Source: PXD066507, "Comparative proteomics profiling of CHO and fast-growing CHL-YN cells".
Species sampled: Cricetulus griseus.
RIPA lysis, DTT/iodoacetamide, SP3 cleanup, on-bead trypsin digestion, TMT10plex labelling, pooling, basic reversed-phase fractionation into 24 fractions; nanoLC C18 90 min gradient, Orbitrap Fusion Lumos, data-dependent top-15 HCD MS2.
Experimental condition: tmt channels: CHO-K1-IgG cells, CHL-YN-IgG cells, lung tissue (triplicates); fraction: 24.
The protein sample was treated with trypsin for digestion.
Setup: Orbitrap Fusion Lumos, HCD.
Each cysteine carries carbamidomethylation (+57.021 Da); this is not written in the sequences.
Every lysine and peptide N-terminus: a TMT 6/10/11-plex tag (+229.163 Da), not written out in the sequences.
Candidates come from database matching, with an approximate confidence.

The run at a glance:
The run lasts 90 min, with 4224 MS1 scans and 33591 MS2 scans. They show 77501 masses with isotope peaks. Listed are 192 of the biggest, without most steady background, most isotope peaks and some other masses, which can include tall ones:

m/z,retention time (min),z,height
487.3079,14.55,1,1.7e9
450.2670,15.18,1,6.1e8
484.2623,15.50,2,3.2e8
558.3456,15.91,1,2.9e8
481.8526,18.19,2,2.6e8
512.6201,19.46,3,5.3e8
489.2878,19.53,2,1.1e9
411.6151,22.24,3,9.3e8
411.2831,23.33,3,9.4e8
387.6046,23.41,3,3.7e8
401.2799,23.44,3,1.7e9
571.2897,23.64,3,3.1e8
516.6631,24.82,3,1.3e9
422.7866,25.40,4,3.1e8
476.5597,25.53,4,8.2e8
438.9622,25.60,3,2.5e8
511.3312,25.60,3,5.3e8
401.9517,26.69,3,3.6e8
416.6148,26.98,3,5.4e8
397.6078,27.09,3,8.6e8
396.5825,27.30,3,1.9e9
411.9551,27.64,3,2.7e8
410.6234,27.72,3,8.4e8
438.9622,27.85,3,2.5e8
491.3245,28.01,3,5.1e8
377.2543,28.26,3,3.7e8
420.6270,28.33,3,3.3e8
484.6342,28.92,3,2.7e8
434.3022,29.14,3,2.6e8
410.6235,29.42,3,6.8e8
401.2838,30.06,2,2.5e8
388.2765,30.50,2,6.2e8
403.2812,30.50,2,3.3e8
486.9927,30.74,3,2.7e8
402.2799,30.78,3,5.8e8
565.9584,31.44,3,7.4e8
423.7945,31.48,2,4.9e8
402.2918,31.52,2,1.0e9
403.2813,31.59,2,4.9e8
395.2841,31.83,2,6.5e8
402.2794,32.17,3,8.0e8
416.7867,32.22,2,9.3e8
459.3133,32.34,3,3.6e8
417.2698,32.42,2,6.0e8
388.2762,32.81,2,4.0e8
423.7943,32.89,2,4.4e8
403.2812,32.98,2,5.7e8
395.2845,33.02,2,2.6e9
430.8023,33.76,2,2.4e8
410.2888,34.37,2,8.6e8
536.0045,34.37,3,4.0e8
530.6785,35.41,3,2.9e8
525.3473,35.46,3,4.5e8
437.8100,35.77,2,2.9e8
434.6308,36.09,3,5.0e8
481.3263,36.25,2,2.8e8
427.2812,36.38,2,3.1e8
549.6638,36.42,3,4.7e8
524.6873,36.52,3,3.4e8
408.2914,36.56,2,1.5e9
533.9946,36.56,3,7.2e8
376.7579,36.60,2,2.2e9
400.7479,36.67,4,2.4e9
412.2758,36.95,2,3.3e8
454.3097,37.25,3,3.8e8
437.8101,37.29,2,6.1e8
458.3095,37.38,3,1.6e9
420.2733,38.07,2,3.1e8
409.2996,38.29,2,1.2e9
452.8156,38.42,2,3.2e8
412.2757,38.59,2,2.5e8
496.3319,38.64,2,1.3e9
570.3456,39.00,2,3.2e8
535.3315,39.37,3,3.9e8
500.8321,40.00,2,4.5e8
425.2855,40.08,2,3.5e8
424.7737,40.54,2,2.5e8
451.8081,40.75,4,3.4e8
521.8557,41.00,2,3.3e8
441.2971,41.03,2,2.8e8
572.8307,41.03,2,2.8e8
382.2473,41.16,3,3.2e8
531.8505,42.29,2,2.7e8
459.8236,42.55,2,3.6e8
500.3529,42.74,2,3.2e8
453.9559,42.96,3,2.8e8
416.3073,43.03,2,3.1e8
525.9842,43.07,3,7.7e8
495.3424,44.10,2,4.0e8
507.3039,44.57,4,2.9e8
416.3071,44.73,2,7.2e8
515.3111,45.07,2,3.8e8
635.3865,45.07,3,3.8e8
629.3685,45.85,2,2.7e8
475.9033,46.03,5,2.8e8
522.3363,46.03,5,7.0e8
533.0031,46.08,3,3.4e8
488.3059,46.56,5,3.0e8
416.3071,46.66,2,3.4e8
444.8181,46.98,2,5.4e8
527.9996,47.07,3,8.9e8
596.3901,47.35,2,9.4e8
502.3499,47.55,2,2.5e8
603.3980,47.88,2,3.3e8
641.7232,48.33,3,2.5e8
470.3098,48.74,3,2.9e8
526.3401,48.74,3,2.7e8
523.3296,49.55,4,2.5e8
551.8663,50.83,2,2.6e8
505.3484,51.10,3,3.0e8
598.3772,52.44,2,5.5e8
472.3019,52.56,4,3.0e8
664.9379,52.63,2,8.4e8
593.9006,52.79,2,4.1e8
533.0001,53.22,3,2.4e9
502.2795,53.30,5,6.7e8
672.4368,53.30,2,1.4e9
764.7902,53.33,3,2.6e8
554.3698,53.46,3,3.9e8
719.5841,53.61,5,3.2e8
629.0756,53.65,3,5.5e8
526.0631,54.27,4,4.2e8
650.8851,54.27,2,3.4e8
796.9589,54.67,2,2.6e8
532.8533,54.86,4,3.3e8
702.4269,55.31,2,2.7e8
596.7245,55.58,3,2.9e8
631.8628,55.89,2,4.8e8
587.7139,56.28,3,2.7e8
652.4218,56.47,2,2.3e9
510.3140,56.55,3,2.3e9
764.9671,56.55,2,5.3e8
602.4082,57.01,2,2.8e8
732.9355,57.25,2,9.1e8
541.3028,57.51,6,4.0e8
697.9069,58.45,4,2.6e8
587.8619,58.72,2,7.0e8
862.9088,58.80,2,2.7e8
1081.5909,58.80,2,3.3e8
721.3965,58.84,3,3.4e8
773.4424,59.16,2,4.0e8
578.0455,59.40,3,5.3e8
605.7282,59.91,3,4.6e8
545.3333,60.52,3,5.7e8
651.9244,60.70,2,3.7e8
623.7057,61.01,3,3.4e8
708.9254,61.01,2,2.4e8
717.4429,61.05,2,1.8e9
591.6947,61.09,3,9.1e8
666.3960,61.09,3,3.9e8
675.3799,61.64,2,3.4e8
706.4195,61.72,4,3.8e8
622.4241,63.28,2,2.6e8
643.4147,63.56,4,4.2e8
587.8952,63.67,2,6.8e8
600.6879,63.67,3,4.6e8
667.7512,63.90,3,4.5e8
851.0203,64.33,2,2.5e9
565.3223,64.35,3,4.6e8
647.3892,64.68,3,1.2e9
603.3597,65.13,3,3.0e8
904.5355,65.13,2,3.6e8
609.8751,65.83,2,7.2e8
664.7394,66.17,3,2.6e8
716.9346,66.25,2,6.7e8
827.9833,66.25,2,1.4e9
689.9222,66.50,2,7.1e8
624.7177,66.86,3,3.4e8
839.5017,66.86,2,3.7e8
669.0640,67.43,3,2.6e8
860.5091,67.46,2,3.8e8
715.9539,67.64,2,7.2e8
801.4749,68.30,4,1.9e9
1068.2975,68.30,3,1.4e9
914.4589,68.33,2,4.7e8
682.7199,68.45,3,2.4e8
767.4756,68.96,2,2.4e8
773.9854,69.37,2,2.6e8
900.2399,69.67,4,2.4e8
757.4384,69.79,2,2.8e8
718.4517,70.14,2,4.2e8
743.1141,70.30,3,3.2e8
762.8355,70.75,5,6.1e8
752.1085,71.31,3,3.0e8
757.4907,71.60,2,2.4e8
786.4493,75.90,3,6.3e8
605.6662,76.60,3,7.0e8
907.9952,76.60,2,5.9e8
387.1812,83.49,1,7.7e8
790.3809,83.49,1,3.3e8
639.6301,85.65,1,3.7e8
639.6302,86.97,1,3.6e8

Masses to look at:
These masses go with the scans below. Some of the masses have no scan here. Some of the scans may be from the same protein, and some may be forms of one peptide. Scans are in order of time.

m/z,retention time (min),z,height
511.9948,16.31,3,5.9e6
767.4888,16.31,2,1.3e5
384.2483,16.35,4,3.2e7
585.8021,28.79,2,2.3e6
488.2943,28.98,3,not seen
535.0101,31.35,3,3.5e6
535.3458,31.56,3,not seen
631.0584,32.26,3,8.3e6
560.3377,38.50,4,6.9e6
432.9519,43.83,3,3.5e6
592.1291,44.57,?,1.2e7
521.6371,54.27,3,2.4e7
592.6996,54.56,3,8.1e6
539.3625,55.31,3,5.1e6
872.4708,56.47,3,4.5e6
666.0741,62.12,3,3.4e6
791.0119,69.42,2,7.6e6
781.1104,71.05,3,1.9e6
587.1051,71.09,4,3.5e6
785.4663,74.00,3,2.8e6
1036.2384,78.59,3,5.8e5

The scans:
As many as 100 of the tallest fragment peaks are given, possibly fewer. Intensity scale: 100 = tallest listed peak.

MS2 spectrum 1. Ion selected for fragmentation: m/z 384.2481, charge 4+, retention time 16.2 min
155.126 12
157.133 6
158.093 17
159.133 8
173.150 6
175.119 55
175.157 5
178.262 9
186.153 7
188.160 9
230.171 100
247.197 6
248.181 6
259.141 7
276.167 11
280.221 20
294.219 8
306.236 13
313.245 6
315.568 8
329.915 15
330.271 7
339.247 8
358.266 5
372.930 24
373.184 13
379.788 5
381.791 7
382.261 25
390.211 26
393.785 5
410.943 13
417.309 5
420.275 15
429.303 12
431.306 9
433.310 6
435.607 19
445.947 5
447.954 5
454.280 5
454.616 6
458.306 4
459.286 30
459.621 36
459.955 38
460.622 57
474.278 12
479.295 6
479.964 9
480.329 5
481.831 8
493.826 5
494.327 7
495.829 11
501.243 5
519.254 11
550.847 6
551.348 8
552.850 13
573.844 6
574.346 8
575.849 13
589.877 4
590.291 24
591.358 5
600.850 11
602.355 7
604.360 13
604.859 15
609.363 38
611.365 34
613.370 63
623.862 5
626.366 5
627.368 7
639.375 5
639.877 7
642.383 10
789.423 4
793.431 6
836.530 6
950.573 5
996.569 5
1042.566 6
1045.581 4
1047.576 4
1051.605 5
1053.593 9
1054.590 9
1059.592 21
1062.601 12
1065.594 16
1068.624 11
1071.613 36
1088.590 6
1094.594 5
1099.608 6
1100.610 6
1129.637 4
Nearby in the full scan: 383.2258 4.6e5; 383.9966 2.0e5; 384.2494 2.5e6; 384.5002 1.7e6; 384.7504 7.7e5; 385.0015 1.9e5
Candidate sequences:
* KKAENTR, probability 0.99
What each peak is:
ion	m/z
y1	175.119
y2	276.167
y3	390.211
y4	519.254
y5	590.291
y6++	474.278
b1++	294.219
b2+++	315.568
b3+++	339.247
b4+++	382.261
b5+++	420.275
y1-NH3	158.093
y2-NH3	259.141
y3-NH3	373.184
y4-H2O	501.243
cleaved tag	230.171

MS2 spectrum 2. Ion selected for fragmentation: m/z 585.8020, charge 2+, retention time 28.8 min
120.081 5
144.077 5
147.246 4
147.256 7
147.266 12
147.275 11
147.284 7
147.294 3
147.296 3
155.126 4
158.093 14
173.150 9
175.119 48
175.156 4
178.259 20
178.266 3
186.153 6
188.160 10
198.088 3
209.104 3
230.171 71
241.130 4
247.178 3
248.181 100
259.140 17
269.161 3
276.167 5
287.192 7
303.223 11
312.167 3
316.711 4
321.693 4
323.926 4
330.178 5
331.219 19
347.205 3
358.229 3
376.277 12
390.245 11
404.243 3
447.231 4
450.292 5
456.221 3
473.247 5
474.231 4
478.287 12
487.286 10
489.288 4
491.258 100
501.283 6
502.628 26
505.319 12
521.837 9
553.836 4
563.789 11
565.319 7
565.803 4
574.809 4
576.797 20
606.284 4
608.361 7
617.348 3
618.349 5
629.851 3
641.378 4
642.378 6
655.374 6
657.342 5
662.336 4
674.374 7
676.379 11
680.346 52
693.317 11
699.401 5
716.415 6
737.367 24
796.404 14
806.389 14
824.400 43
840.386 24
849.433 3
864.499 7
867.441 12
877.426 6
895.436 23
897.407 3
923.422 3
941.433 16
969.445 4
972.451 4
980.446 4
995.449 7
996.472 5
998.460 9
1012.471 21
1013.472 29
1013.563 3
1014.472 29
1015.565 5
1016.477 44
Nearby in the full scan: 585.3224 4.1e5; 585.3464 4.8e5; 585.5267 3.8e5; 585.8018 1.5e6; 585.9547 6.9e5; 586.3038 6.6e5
Candidate sequences:
* TFSDGSATR, probability 0.99
What each peak is:
ion	m/z
y1	175.119
y2	276.167
y3	347.205
y5	491.258
y6	606.284
y7	693.317
y8	840.386
b1	331.219
b2	478.287
b3	565.319
b4	680.346
b5	737.367
b6	824.400
b7	895.436
y1-NH3	158.093
y2-NH3	259.140
y3-NH3	330.178
y5-H2O	473.247
y5-NH3	474.231
b4-H2O	662.336
b6-H2O	806.389
b7-H2O	877.426
a1	303.223
a2	450.292
a6	796.404
a7	867.441
precursor-H2O++	576.797
imm. F	120.081
cleaved tag	230.171

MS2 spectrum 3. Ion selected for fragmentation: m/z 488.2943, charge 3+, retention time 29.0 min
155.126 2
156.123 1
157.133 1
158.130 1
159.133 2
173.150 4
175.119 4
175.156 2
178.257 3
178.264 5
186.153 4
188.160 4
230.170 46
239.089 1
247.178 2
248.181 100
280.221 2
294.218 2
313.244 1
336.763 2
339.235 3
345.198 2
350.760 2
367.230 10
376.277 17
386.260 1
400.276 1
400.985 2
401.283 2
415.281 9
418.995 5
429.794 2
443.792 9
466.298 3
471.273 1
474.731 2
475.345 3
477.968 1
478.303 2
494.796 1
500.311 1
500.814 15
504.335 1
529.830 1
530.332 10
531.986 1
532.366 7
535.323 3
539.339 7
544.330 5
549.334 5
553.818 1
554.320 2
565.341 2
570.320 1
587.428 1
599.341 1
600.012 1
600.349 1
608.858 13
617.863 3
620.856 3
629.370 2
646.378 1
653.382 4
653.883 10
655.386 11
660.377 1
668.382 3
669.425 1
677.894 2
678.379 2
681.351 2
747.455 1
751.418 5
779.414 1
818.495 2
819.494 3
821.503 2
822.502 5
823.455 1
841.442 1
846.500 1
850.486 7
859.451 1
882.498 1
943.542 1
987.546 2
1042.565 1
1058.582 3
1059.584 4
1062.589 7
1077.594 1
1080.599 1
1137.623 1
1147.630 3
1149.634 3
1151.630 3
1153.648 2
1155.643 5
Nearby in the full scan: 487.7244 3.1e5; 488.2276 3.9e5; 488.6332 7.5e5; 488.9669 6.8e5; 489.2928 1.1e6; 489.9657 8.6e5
Candidate sequences: not identified

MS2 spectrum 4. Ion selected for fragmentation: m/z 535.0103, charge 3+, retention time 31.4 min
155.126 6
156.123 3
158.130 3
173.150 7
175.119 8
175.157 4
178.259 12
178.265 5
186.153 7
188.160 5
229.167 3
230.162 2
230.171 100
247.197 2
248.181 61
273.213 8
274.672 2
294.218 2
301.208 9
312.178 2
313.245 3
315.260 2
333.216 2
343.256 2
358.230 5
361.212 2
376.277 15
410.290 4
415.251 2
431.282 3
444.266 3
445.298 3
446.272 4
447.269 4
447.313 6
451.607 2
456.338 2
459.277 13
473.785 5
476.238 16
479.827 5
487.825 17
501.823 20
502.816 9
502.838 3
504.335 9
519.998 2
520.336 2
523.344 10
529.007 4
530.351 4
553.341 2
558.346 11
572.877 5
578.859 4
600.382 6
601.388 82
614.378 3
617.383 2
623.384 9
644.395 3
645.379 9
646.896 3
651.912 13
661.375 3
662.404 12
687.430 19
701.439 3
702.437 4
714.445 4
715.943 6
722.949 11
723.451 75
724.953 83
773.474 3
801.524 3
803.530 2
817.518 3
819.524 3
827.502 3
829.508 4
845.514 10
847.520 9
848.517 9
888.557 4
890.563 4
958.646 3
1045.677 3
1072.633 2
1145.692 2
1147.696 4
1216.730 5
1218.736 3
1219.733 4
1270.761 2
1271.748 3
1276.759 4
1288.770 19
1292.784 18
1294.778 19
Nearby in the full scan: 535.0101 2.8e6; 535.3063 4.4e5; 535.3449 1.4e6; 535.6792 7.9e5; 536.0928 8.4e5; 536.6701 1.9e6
Candidate sequences:
* AGTVSKPGAK, probability 0.99
What each peak is:
ion	m/z
y1	376.277
y2	447.313
y3	504.335
y4	601.388
y5	958.646
y5++	479.827
y6	1045.677
y6++	523.344
y7++	572.877
y9++	651.912
b1	301.208
b2	358.230
b3	459.277
b4	558.346
b5	645.379
b6++	501.823
b8++	578.859
b9++	614.378
a1	273.213
a3	431.282
a4	530.351
a5	617.383
precursor-H2O+++	529.007
cleaved tag	230.171

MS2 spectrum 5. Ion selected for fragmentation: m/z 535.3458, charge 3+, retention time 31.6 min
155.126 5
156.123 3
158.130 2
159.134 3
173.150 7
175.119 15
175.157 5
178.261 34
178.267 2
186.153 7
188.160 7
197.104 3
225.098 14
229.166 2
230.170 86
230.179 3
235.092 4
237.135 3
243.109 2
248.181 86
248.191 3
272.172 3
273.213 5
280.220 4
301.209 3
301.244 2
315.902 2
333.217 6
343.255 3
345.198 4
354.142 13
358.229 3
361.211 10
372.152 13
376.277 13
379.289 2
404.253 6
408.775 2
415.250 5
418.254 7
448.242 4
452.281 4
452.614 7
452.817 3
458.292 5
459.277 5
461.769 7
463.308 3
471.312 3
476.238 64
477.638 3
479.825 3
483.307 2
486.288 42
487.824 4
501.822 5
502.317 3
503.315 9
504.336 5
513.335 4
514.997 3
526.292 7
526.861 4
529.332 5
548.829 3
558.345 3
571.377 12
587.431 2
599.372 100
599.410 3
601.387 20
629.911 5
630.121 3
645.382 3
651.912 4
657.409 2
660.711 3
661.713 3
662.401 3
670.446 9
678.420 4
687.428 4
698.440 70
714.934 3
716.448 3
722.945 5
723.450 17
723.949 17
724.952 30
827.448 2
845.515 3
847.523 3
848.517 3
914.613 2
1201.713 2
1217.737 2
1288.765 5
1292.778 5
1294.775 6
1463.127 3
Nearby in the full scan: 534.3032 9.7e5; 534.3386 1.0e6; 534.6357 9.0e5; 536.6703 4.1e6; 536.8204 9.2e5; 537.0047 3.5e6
Candidate sequences:
* AGTVSKPGAK as its M+1 isotope, probability 0.90
What each peak is:
ion	m/z
y1	376.277
y3	504.336
y4	601.387
y5++	479.825
y9++	651.912
b1	301.209
b2	358.229
b3	459.277
b4	558.345
b5	645.382
b6++	501.822
y5-NH3++	471.312
a1	273.213
precursor-NH3+++	529.332
cleaved tag	230.170

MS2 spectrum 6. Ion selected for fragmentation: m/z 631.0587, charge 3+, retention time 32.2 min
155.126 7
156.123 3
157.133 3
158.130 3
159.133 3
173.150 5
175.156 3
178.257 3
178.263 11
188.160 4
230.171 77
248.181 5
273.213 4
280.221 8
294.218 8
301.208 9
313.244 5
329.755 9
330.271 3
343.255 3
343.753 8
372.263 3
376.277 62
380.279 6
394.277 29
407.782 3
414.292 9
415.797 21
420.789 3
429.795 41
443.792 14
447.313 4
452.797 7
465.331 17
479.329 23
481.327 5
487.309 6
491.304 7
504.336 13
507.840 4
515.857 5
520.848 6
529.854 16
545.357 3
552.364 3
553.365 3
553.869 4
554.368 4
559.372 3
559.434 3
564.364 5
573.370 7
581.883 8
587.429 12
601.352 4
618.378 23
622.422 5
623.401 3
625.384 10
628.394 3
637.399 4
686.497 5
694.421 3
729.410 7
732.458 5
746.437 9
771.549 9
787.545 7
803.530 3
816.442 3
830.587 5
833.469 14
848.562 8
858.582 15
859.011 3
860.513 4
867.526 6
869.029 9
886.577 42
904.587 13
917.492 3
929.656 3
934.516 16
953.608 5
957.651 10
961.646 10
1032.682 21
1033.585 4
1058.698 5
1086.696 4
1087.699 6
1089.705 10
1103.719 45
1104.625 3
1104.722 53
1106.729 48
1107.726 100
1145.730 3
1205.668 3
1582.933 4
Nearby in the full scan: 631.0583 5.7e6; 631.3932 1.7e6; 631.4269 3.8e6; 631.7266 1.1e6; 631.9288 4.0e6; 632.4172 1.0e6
Candidate sequences:
* KVTAVTSQNQK, probability 0.99
What each peak is:
ion	m/z
y1	376.277
y2	504.336
y3	618.378
y4	746.437
y5	833.469
y6	934.516
y7	1033.585
y8	1104.625
y9	1205.668
b1	587.429
b1++	294.218
b2	686.497
b2++	343.753
b3	787.545
b3++	394.277
b4	858.582
b4++	429.795
b5	957.651
b5++	479.329
b6	1058.698
b6++	529.854
b7	1145.730
b7++	573.370
b8++	637.399
b9++	694.421
y2-NH3	487.309
y3-NH3	601.352
y4-NH3	729.410
y5-NH3	816.442
y6-NH3	917.492
b4-H2O++	420.789
b6-H2O++	520.848
b7-H2O++	564.364
b8-H2O++	628.394
a1	559.434
a4	830.587
a5	929.656
precursor-NH3+++	625.384
cleaved tag	230.171

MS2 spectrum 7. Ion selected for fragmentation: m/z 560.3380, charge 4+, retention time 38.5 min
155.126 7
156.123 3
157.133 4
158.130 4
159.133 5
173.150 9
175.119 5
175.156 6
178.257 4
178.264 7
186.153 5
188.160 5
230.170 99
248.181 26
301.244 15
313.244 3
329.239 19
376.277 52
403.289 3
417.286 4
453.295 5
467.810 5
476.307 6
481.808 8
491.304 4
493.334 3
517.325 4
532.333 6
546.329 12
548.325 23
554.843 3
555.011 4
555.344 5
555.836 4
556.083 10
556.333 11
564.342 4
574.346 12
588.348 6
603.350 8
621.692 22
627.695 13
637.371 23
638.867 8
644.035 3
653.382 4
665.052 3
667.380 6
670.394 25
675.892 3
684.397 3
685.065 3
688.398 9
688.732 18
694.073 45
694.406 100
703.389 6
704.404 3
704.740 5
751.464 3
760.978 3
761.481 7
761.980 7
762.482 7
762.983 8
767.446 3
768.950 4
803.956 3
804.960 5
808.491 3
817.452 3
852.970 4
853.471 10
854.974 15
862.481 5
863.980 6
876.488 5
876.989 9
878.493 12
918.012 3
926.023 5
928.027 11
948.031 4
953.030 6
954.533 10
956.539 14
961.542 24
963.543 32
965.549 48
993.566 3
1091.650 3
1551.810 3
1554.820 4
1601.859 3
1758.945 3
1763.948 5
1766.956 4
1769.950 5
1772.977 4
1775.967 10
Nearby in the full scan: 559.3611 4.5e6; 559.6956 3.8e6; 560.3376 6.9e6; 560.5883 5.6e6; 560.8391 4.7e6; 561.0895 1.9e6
Candidate sequences:
* VFKEENQKGDK, probability 0.99
What each peak is:
ion	m/z
y1	376.277
y2	491.304
y3	548.325
y4++	453.295
y5++	517.325
y6++	574.346
y7++	638.867
y8++	703.389
y9+++	588.348
y10+++	637.371
b1	329.239
b2	476.307
b3++	417.286
b4++	481.808
b5	1091.650
b5++	546.329
b6++	603.350
b7++	667.380
b8+++	564.342
b10+++	621.692
a1	301.244
precursor-H2O++++	555.836
precursor-NH3++++	556.083
cleaved tag	230.170
precursor-NH3++++ isotope	556.333

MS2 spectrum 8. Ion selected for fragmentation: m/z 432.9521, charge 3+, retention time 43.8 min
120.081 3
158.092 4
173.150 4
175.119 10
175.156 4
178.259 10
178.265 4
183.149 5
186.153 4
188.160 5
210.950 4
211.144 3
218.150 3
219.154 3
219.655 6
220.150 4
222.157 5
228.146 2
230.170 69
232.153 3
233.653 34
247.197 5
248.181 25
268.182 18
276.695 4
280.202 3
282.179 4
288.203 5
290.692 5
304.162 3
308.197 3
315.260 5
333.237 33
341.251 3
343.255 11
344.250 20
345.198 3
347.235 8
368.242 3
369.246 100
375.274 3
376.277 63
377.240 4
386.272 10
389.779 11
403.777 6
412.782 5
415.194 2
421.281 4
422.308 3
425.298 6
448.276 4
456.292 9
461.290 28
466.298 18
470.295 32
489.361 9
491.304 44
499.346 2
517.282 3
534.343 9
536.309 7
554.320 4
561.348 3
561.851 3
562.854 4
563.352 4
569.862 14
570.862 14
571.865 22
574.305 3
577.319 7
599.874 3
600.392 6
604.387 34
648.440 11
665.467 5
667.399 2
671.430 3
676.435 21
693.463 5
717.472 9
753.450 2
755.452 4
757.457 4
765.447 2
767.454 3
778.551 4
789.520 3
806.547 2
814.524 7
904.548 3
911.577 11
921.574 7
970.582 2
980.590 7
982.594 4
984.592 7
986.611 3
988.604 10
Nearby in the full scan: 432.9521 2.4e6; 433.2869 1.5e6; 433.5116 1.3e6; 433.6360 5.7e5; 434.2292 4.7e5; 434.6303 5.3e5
Candidate sequences:
* RPPLLDK, probability 0.99
What each peak is:
ion	m/z
y1	376.277
y2	491.304
y3	604.387
y4	717.472
y5	814.524
y6	911.577
y6++	456.292
b1	386.272
b3++	290.692
b4	693.463
b4++	347.235
b5	806.547
b5++	403.777
b6	921.574
b6++	461.290
b2-NH3	466.298
b2-NH3++	233.653
b3-NH3	563.352
b3-NH3++	282.179
b4-NH3	676.435
b5-NH3	789.520
b6-NH3	904.548
a4	665.467
a5	778.551
PPL internal	308.197
PPLL internal	421.281
PPLLD internal	536.309
cleaved tag	230.170

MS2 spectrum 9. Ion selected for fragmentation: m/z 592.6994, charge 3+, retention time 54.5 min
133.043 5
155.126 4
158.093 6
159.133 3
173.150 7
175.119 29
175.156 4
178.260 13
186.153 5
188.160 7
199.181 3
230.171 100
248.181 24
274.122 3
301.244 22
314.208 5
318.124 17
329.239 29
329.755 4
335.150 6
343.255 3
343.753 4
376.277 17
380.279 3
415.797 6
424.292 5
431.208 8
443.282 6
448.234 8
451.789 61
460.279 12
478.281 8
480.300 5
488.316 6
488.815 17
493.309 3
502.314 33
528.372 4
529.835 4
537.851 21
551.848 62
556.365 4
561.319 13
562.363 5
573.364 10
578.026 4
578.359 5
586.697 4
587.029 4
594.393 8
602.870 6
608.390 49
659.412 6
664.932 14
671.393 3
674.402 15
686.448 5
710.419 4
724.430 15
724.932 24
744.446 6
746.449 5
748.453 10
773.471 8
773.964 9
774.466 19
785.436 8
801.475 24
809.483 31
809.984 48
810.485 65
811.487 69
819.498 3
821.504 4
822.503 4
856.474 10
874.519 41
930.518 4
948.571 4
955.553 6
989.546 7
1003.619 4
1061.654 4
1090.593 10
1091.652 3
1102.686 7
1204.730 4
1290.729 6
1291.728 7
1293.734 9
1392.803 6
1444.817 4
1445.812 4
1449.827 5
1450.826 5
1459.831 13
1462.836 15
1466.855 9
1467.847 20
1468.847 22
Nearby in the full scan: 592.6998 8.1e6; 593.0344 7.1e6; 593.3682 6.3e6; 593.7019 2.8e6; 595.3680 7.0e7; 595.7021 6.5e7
Candidate sequences:
* VKTDTVIILCR, probability 0.99
What each peak is:
ion	m/z
y1	175.119
y2	335.150
y3	448.234
y4	561.319
y5	674.402
y6	773.471
y7	874.519
y8	989.546
y9	1090.593
y10++	724.430
b1	329.239
b2++	343.753
b4++	451.789
b5	1003.619
b5++	502.314
b6	1102.686
b6++	551.848
b7++	608.390
b8++	664.932
y1-NH3	158.093
y2-NH3	318.124
y3-NH3	431.208
b5-H2O++	493.309
a1	301.244
precursor-H2O+++	586.697
precursor-NH3+++	587.029
TVI internal	314.208
imm. C(cam)	133.043
cleaved tag	230.171
y10++ isotope	724.932

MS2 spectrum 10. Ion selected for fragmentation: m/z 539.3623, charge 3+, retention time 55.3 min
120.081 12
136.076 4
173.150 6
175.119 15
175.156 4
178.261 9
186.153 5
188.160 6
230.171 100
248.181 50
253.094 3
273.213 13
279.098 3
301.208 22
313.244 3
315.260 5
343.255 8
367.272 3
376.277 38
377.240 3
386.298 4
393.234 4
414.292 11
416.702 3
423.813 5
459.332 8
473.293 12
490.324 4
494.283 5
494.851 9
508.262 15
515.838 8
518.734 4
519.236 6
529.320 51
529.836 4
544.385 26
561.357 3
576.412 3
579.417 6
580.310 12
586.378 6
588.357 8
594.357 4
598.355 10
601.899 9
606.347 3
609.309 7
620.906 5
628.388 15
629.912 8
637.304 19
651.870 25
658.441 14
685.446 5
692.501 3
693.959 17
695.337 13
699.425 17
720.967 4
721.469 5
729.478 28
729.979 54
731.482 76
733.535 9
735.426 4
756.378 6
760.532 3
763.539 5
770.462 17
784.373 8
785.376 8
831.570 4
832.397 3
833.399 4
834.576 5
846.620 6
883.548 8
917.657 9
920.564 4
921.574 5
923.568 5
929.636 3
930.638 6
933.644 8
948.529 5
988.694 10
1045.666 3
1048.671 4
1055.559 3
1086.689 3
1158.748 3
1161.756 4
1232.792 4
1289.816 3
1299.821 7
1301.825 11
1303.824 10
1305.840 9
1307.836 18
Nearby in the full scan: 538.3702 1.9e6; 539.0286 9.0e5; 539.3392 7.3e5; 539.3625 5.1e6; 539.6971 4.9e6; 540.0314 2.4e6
Candidate sequences:
* ALDVAALKK, probability 0.99
What each peak is:
ion	m/z
y1	376.277
y2	733.535
y2++	367.272
y3	846.620
y3++	423.813
y4	917.657
y4++	459.332
y5	988.694
y5++	494.851
y6++	544.385
y7++	601.899
y8++	658.441
b1	301.208
b2	414.292
b3	529.320
b4	628.388
b5	699.425
b6	770.462
b7	883.548
b8++	620.906
a1	273.213
a2	386.298
cleaved tag	230.171

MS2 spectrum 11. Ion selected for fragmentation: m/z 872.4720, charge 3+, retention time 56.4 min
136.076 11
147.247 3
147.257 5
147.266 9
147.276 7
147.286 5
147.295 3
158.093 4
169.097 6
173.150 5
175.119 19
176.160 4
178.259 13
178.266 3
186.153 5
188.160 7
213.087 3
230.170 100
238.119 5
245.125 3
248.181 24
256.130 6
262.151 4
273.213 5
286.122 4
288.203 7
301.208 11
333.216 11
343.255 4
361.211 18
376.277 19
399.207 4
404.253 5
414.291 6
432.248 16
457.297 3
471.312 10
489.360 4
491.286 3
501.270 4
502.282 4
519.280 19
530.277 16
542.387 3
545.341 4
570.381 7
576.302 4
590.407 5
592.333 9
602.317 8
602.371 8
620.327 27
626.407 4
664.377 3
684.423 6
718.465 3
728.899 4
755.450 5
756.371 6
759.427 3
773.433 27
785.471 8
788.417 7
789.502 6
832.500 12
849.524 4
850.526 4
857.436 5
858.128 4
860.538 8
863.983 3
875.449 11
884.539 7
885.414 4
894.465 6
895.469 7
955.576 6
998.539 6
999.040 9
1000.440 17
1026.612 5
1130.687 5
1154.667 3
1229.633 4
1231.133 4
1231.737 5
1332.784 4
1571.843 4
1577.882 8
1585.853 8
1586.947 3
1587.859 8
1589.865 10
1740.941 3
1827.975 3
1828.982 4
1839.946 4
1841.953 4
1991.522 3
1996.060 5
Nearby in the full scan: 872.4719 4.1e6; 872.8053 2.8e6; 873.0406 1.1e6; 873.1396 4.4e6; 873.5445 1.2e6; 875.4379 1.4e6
Candidate sequences:
* MASTPASYGSTTTKPMGLLSR, probability 0.99
What each peak is:
ion	m/z
y1	175.119
y2	262.151
y5	545.341
y7	773.433
y8	1130.687
y9	1231.737
y10	1332.784
y13	1577.882
y14	1740.941
y15	1827.975
y17	1996.060
y17++	998.539
b1	361.211
b2	432.248
b3	519.280
b4	620.327
b6	788.417
b7	875.449
y1-NH3	158.093
y2-NH3	245.125
b3-H2O	501.270
b4-H2O	602.317
b7-H2O	857.436
a1	333.216
a2	404.253
a3	491.286
a4	592.333
PAS-H2O internal	238.119
PAS internal	256.130
PMG internal	286.122
PMGL internal	399.207
imm. Y	136.076
cleaved tag	230.170
y17++ isotope	999.040
y15 isotope	1828.982

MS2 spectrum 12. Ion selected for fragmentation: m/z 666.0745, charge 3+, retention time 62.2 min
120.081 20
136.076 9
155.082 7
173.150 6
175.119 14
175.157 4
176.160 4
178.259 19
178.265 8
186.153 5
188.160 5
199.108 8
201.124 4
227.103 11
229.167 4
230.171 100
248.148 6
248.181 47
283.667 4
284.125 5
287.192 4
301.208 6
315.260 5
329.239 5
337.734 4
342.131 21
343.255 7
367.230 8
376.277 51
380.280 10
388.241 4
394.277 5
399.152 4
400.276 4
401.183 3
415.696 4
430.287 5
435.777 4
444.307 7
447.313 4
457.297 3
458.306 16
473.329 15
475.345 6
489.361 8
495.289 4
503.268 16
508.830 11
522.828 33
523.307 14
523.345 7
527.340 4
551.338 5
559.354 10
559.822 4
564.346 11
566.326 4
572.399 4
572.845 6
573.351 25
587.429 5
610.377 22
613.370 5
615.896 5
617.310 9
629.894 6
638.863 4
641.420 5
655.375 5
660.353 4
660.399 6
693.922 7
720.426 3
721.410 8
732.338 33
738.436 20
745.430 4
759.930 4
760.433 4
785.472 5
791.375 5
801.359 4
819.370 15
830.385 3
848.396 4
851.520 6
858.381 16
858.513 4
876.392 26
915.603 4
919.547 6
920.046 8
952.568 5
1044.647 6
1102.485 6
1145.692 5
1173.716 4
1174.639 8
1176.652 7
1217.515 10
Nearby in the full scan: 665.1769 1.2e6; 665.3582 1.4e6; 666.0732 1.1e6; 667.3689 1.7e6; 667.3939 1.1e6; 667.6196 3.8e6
Candidate sequences:
* KSLQETIQSFK, probability 0.99
What each peak is:
ion	m/z
y1	376.277
y2	523.345
y3	610.377
y4	738.436
y5	851.520
y6	952.568
b1	587.429
b2++	337.734
b3++	394.277
b4	915.603
b4++	458.306
b5	1044.647
b5++	522.828
b6	1145.692
b6++	573.351
b7++	629.894
b8++	693.922
y4-H2O	720.426
y4-NH3	721.410
b6-H2O++	564.346
precursor-NH3+++	660.399
imm. F	120.081
cleaved tag	230.171

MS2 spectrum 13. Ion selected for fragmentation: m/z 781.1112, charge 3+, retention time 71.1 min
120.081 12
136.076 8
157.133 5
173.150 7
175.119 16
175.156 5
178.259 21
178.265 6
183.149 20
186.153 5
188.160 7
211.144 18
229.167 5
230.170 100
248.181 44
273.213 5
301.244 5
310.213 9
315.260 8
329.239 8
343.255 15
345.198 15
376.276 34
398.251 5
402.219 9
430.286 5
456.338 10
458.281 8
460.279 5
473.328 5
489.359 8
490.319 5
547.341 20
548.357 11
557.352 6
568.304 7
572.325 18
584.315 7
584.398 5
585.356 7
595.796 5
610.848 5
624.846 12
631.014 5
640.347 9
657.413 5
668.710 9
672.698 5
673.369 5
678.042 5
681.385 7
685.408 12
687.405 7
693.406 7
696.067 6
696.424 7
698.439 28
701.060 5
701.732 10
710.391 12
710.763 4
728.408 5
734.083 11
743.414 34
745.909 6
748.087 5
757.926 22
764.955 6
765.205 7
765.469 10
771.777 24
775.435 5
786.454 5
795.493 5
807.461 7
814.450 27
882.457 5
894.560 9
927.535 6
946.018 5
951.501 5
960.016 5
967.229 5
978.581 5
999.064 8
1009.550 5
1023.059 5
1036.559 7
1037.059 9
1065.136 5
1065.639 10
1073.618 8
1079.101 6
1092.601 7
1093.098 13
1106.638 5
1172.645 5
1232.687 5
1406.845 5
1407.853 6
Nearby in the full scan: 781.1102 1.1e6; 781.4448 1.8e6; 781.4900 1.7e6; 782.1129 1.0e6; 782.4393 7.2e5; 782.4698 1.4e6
Candidate sequences:
* LGGQLPVVAISLSEYPPSGAR as its M+1 isotope, probability 0.85
What each peak is:
ion	m/z
y1	175.119
y6	584.315
b1	343.255
b4	585.356
b5	698.439
b6	795.493
b7	894.560
a1	315.260
imm. Y	136.076
cleaved tag	230.170

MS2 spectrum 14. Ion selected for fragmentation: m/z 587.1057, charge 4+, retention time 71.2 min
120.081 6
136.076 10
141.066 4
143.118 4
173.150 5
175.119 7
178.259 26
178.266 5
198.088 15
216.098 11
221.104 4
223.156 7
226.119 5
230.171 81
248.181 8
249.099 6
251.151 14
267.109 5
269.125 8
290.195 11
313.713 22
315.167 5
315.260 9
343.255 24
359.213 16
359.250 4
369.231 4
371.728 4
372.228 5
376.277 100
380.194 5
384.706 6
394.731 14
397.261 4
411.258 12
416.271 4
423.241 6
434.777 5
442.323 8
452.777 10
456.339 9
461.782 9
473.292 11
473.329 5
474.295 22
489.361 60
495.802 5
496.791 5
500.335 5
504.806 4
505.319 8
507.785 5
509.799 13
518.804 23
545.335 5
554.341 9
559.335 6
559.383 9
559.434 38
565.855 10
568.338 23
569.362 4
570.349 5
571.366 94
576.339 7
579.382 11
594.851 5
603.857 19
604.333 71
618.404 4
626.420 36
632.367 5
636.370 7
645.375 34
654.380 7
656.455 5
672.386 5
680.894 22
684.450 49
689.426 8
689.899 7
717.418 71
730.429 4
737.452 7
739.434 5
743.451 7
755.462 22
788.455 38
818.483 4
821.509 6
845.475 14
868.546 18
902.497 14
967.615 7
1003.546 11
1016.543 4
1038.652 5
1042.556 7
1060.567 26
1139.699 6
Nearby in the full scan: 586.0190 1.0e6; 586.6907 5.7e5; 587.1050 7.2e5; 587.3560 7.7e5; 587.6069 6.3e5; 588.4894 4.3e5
Candidate sequences:
* LIDLHTNVATAVLEHIK, probability 0.99
What each peak is:
ion	m/z
y1	376.277
y2	489.361
y3	626.420
y3++	313.713
y4	755.462
y5	868.546
y5++	434.777
y6	967.615
y7	1038.652
y8	1139.699
y8++	570.349
b1	343.255
b2	456.339
b3	571.366
b4	684.450
b5	821.509
b5++	411.258
b6++	461.782
b7++	518.804
b8++	568.338
b9++	603.857
b10++	654.380
b11++	689.899
b12++	739.434
y1-NH3	359.250
y4-H2O	737.452
y4-H2O++	369.231
b6-H2O++	452.777
b7-H2O++	509.799
b8-H2O++	559.335
b9-H2O++	594.851
b10-H2O++	645.375
b11-H2O++	680.894
b12-H2O++	730.429
a1	315.260
a4	656.455
TN-H2O internal	198.088
TN internal	216.098
LH-CO internal	223.156
EH-H2O internal	249.099
LH internal	251.151
EH internal	267.109
TNV internal	315.167
LEH internal	380.194
cleaved tag	230.171

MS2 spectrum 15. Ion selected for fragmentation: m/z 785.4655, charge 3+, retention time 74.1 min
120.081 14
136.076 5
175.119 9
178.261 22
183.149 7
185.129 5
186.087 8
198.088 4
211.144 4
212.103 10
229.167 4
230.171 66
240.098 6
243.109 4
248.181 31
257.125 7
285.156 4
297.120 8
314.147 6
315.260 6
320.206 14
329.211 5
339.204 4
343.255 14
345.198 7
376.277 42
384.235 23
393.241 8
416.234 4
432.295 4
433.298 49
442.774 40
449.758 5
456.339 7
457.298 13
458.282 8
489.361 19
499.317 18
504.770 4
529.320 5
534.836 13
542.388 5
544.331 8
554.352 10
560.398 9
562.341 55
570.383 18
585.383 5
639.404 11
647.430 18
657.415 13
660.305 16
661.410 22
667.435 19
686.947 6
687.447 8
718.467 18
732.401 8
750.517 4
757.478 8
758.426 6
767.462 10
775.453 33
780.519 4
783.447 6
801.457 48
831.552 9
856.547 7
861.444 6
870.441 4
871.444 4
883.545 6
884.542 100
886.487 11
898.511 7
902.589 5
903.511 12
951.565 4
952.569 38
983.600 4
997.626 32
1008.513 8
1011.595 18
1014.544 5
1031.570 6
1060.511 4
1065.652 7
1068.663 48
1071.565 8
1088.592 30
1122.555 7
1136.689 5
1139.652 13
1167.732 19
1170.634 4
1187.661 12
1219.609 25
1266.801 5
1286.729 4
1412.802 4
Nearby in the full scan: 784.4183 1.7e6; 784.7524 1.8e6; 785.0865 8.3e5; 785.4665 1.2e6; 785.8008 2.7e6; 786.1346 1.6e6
Candidate sequences:
* INISQVIAVVGQQNVEGK, probability 0.99
What each peak is:
ion	m/z
y1	376.277
y2	433.298
y3	562.341
y4	661.410
y5	775.453
y6	903.511
y7	1031.570
y8	1088.592
y9	1187.661
y10	1286.729
b1	343.255
b2	457.298
b3	570.383
b4	657.415
b6	884.542
b7	997.626
b8	1068.663
b9	1167.732
b10	1266.801
y3-H2O	544.331
y5-NH3	758.426
y6-NH3	886.487
y7-NH3	1014.544
y8-NH3	1071.565
y9-NH3	1170.634
b4-H2O	639.404
b5-H2O	767.462
a1	315.260
a3	542.388
a6	856.547
IA internal	185.129
GQ internal	186.087
QN internal	243.109
QQ internal	257.125
VGQ internal	285.156
GQQ internal	314.147
cleaved tag	230.171
Likely also present: PGGLLLGDLAPNFEANTTIGR [z=3] - y1 175.119, b4 554.352, b5 667.435, y7 732.401, b6 780.519, y8 861.444, b8 952.569, y9 1008.513, b9 1065.652, y10 1122.555, b10 1136.689, y11 1219.609

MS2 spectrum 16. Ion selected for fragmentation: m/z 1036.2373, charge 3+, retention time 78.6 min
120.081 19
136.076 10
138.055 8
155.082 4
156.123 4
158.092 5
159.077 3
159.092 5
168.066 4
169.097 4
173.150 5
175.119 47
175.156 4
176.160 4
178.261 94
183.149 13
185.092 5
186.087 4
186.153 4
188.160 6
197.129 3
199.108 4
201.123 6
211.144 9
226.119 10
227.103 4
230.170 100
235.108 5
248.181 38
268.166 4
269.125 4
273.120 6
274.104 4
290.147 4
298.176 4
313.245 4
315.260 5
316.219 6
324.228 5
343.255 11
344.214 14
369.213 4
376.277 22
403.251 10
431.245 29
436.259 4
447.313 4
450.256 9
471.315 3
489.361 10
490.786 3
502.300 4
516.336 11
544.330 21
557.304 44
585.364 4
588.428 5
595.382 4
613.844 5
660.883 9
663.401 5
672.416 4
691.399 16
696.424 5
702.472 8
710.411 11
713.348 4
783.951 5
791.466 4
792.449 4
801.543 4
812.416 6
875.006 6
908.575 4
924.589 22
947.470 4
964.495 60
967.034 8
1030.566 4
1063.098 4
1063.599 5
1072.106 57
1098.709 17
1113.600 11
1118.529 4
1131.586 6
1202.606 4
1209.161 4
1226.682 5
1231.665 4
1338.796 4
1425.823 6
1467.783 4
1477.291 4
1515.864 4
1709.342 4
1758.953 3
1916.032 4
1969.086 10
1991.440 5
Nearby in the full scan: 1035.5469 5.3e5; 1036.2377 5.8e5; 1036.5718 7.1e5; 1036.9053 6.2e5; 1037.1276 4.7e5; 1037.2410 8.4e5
Candidate sequences:
* NSLFTGDPLGTGQFSFQRPLLVLVDR, probability 0.90
What each peak is:
ion	m/z
y1	175.119
y2	290.147
y4	502.300
y8	924.589
y17++	967.034
y19++	1072.106
b1	344.214
b2	431.245
b3	544.330
b4	691.399
b5	792.449
b7	964.495
b10	1231.665
y1-NH3	158.092
y2-NH3	273.120
y11-NH3	1338.796
y12-NH3	1425.823
y17-NH3	1916.032
y19-H2O++	1063.098
y19-NH3++	1063.599
b7-NH3	947.470
b19-H2O++	1131.586
a1	316.219
a2	403.251
a3	516.336
a4	663.401
precursor-NH3+++	1030.566
PLG internal	268.166
TGD internal	274.104
PLL internal	324.228
PLGT internal	369.213
imm. F	120.081
cleaved tag	230.170

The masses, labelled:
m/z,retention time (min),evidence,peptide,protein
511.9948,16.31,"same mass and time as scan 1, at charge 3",KKAENTR,Cacybp
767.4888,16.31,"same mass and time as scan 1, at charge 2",KKAENTR,Cacybp
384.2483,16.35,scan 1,KKAENTR,Cacybp
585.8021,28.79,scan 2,TFSDGSATR,Phldb1
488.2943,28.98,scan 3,not assigned,-
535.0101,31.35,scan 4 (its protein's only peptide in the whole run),AGTVSKPGAK,P3h3 (rests on one peptide)
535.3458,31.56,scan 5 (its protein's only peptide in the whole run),AGTVSKPGAK as its M+1 isotope,P3h3 (rests on one peptide)
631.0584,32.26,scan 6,KVTAVTSQNQK,Tmem214
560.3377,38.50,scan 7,VFKEENQKGDK,Bcl-2-associated transcription factor 1-like isoform X2 (A0A9J7G3Q4)
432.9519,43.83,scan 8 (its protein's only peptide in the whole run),RPPLLDK,Pphln1 (rests on one peptide)
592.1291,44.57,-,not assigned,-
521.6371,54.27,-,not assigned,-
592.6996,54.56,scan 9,VKTDTVIILCR,Cacybp
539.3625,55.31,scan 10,ALDVAALKK,Tmem214
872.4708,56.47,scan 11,MASTPASYGSTTTKPMGLLSR,Sec1 family domain-containing protein 1 (A0A061I230)
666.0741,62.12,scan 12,KSLQETIQSFK,Tmem214
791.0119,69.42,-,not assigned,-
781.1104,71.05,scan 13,LGGQLPVVAISLSEYPPSGAR as its M+1 isotope,Phldb1
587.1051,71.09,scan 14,LIDLHTNVATAVLEHIK,Sec1 family domain-containing protein 1 (A0A061I230)
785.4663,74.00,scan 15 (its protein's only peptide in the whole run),INISQVIAVVGQQNVEGK,POLR2A (rests on one peptide)
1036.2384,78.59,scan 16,NSLFTGDPLGTGQFSFQRPLLVLVDR,Sec1 family domain-containing protein 1 (A0A061I230)

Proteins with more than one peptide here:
- Scans 1 and 9: 2 peptides of Calcyclin-binding protein (Cacybp, A0A8C2MRA1). These scans cover residues 146-163 of its 229 residues.
- Scans 2 and 13: 2 peptides of Pleckstrin homology-like domain family B member 1 (Phldb1, A0A8C2N012). These scans cover residues 353-373 and 429-437 of its 1449 residues.
- Scans 6, 10 and 12: 3 peptides of Transmembrane protein 214 (Tmem214, A0A8C2MYY7). These scans cover residues 93-103, 116-124 and 433-443 of its 686 residues.
- Scans 11, 14 and 16: 3 peptides of Sec1 family domain-containing protein 1 (H671_5g15095, A0A061I230). These scans cover residues 235-260, 395-411 and 499-519 of its 681 residues.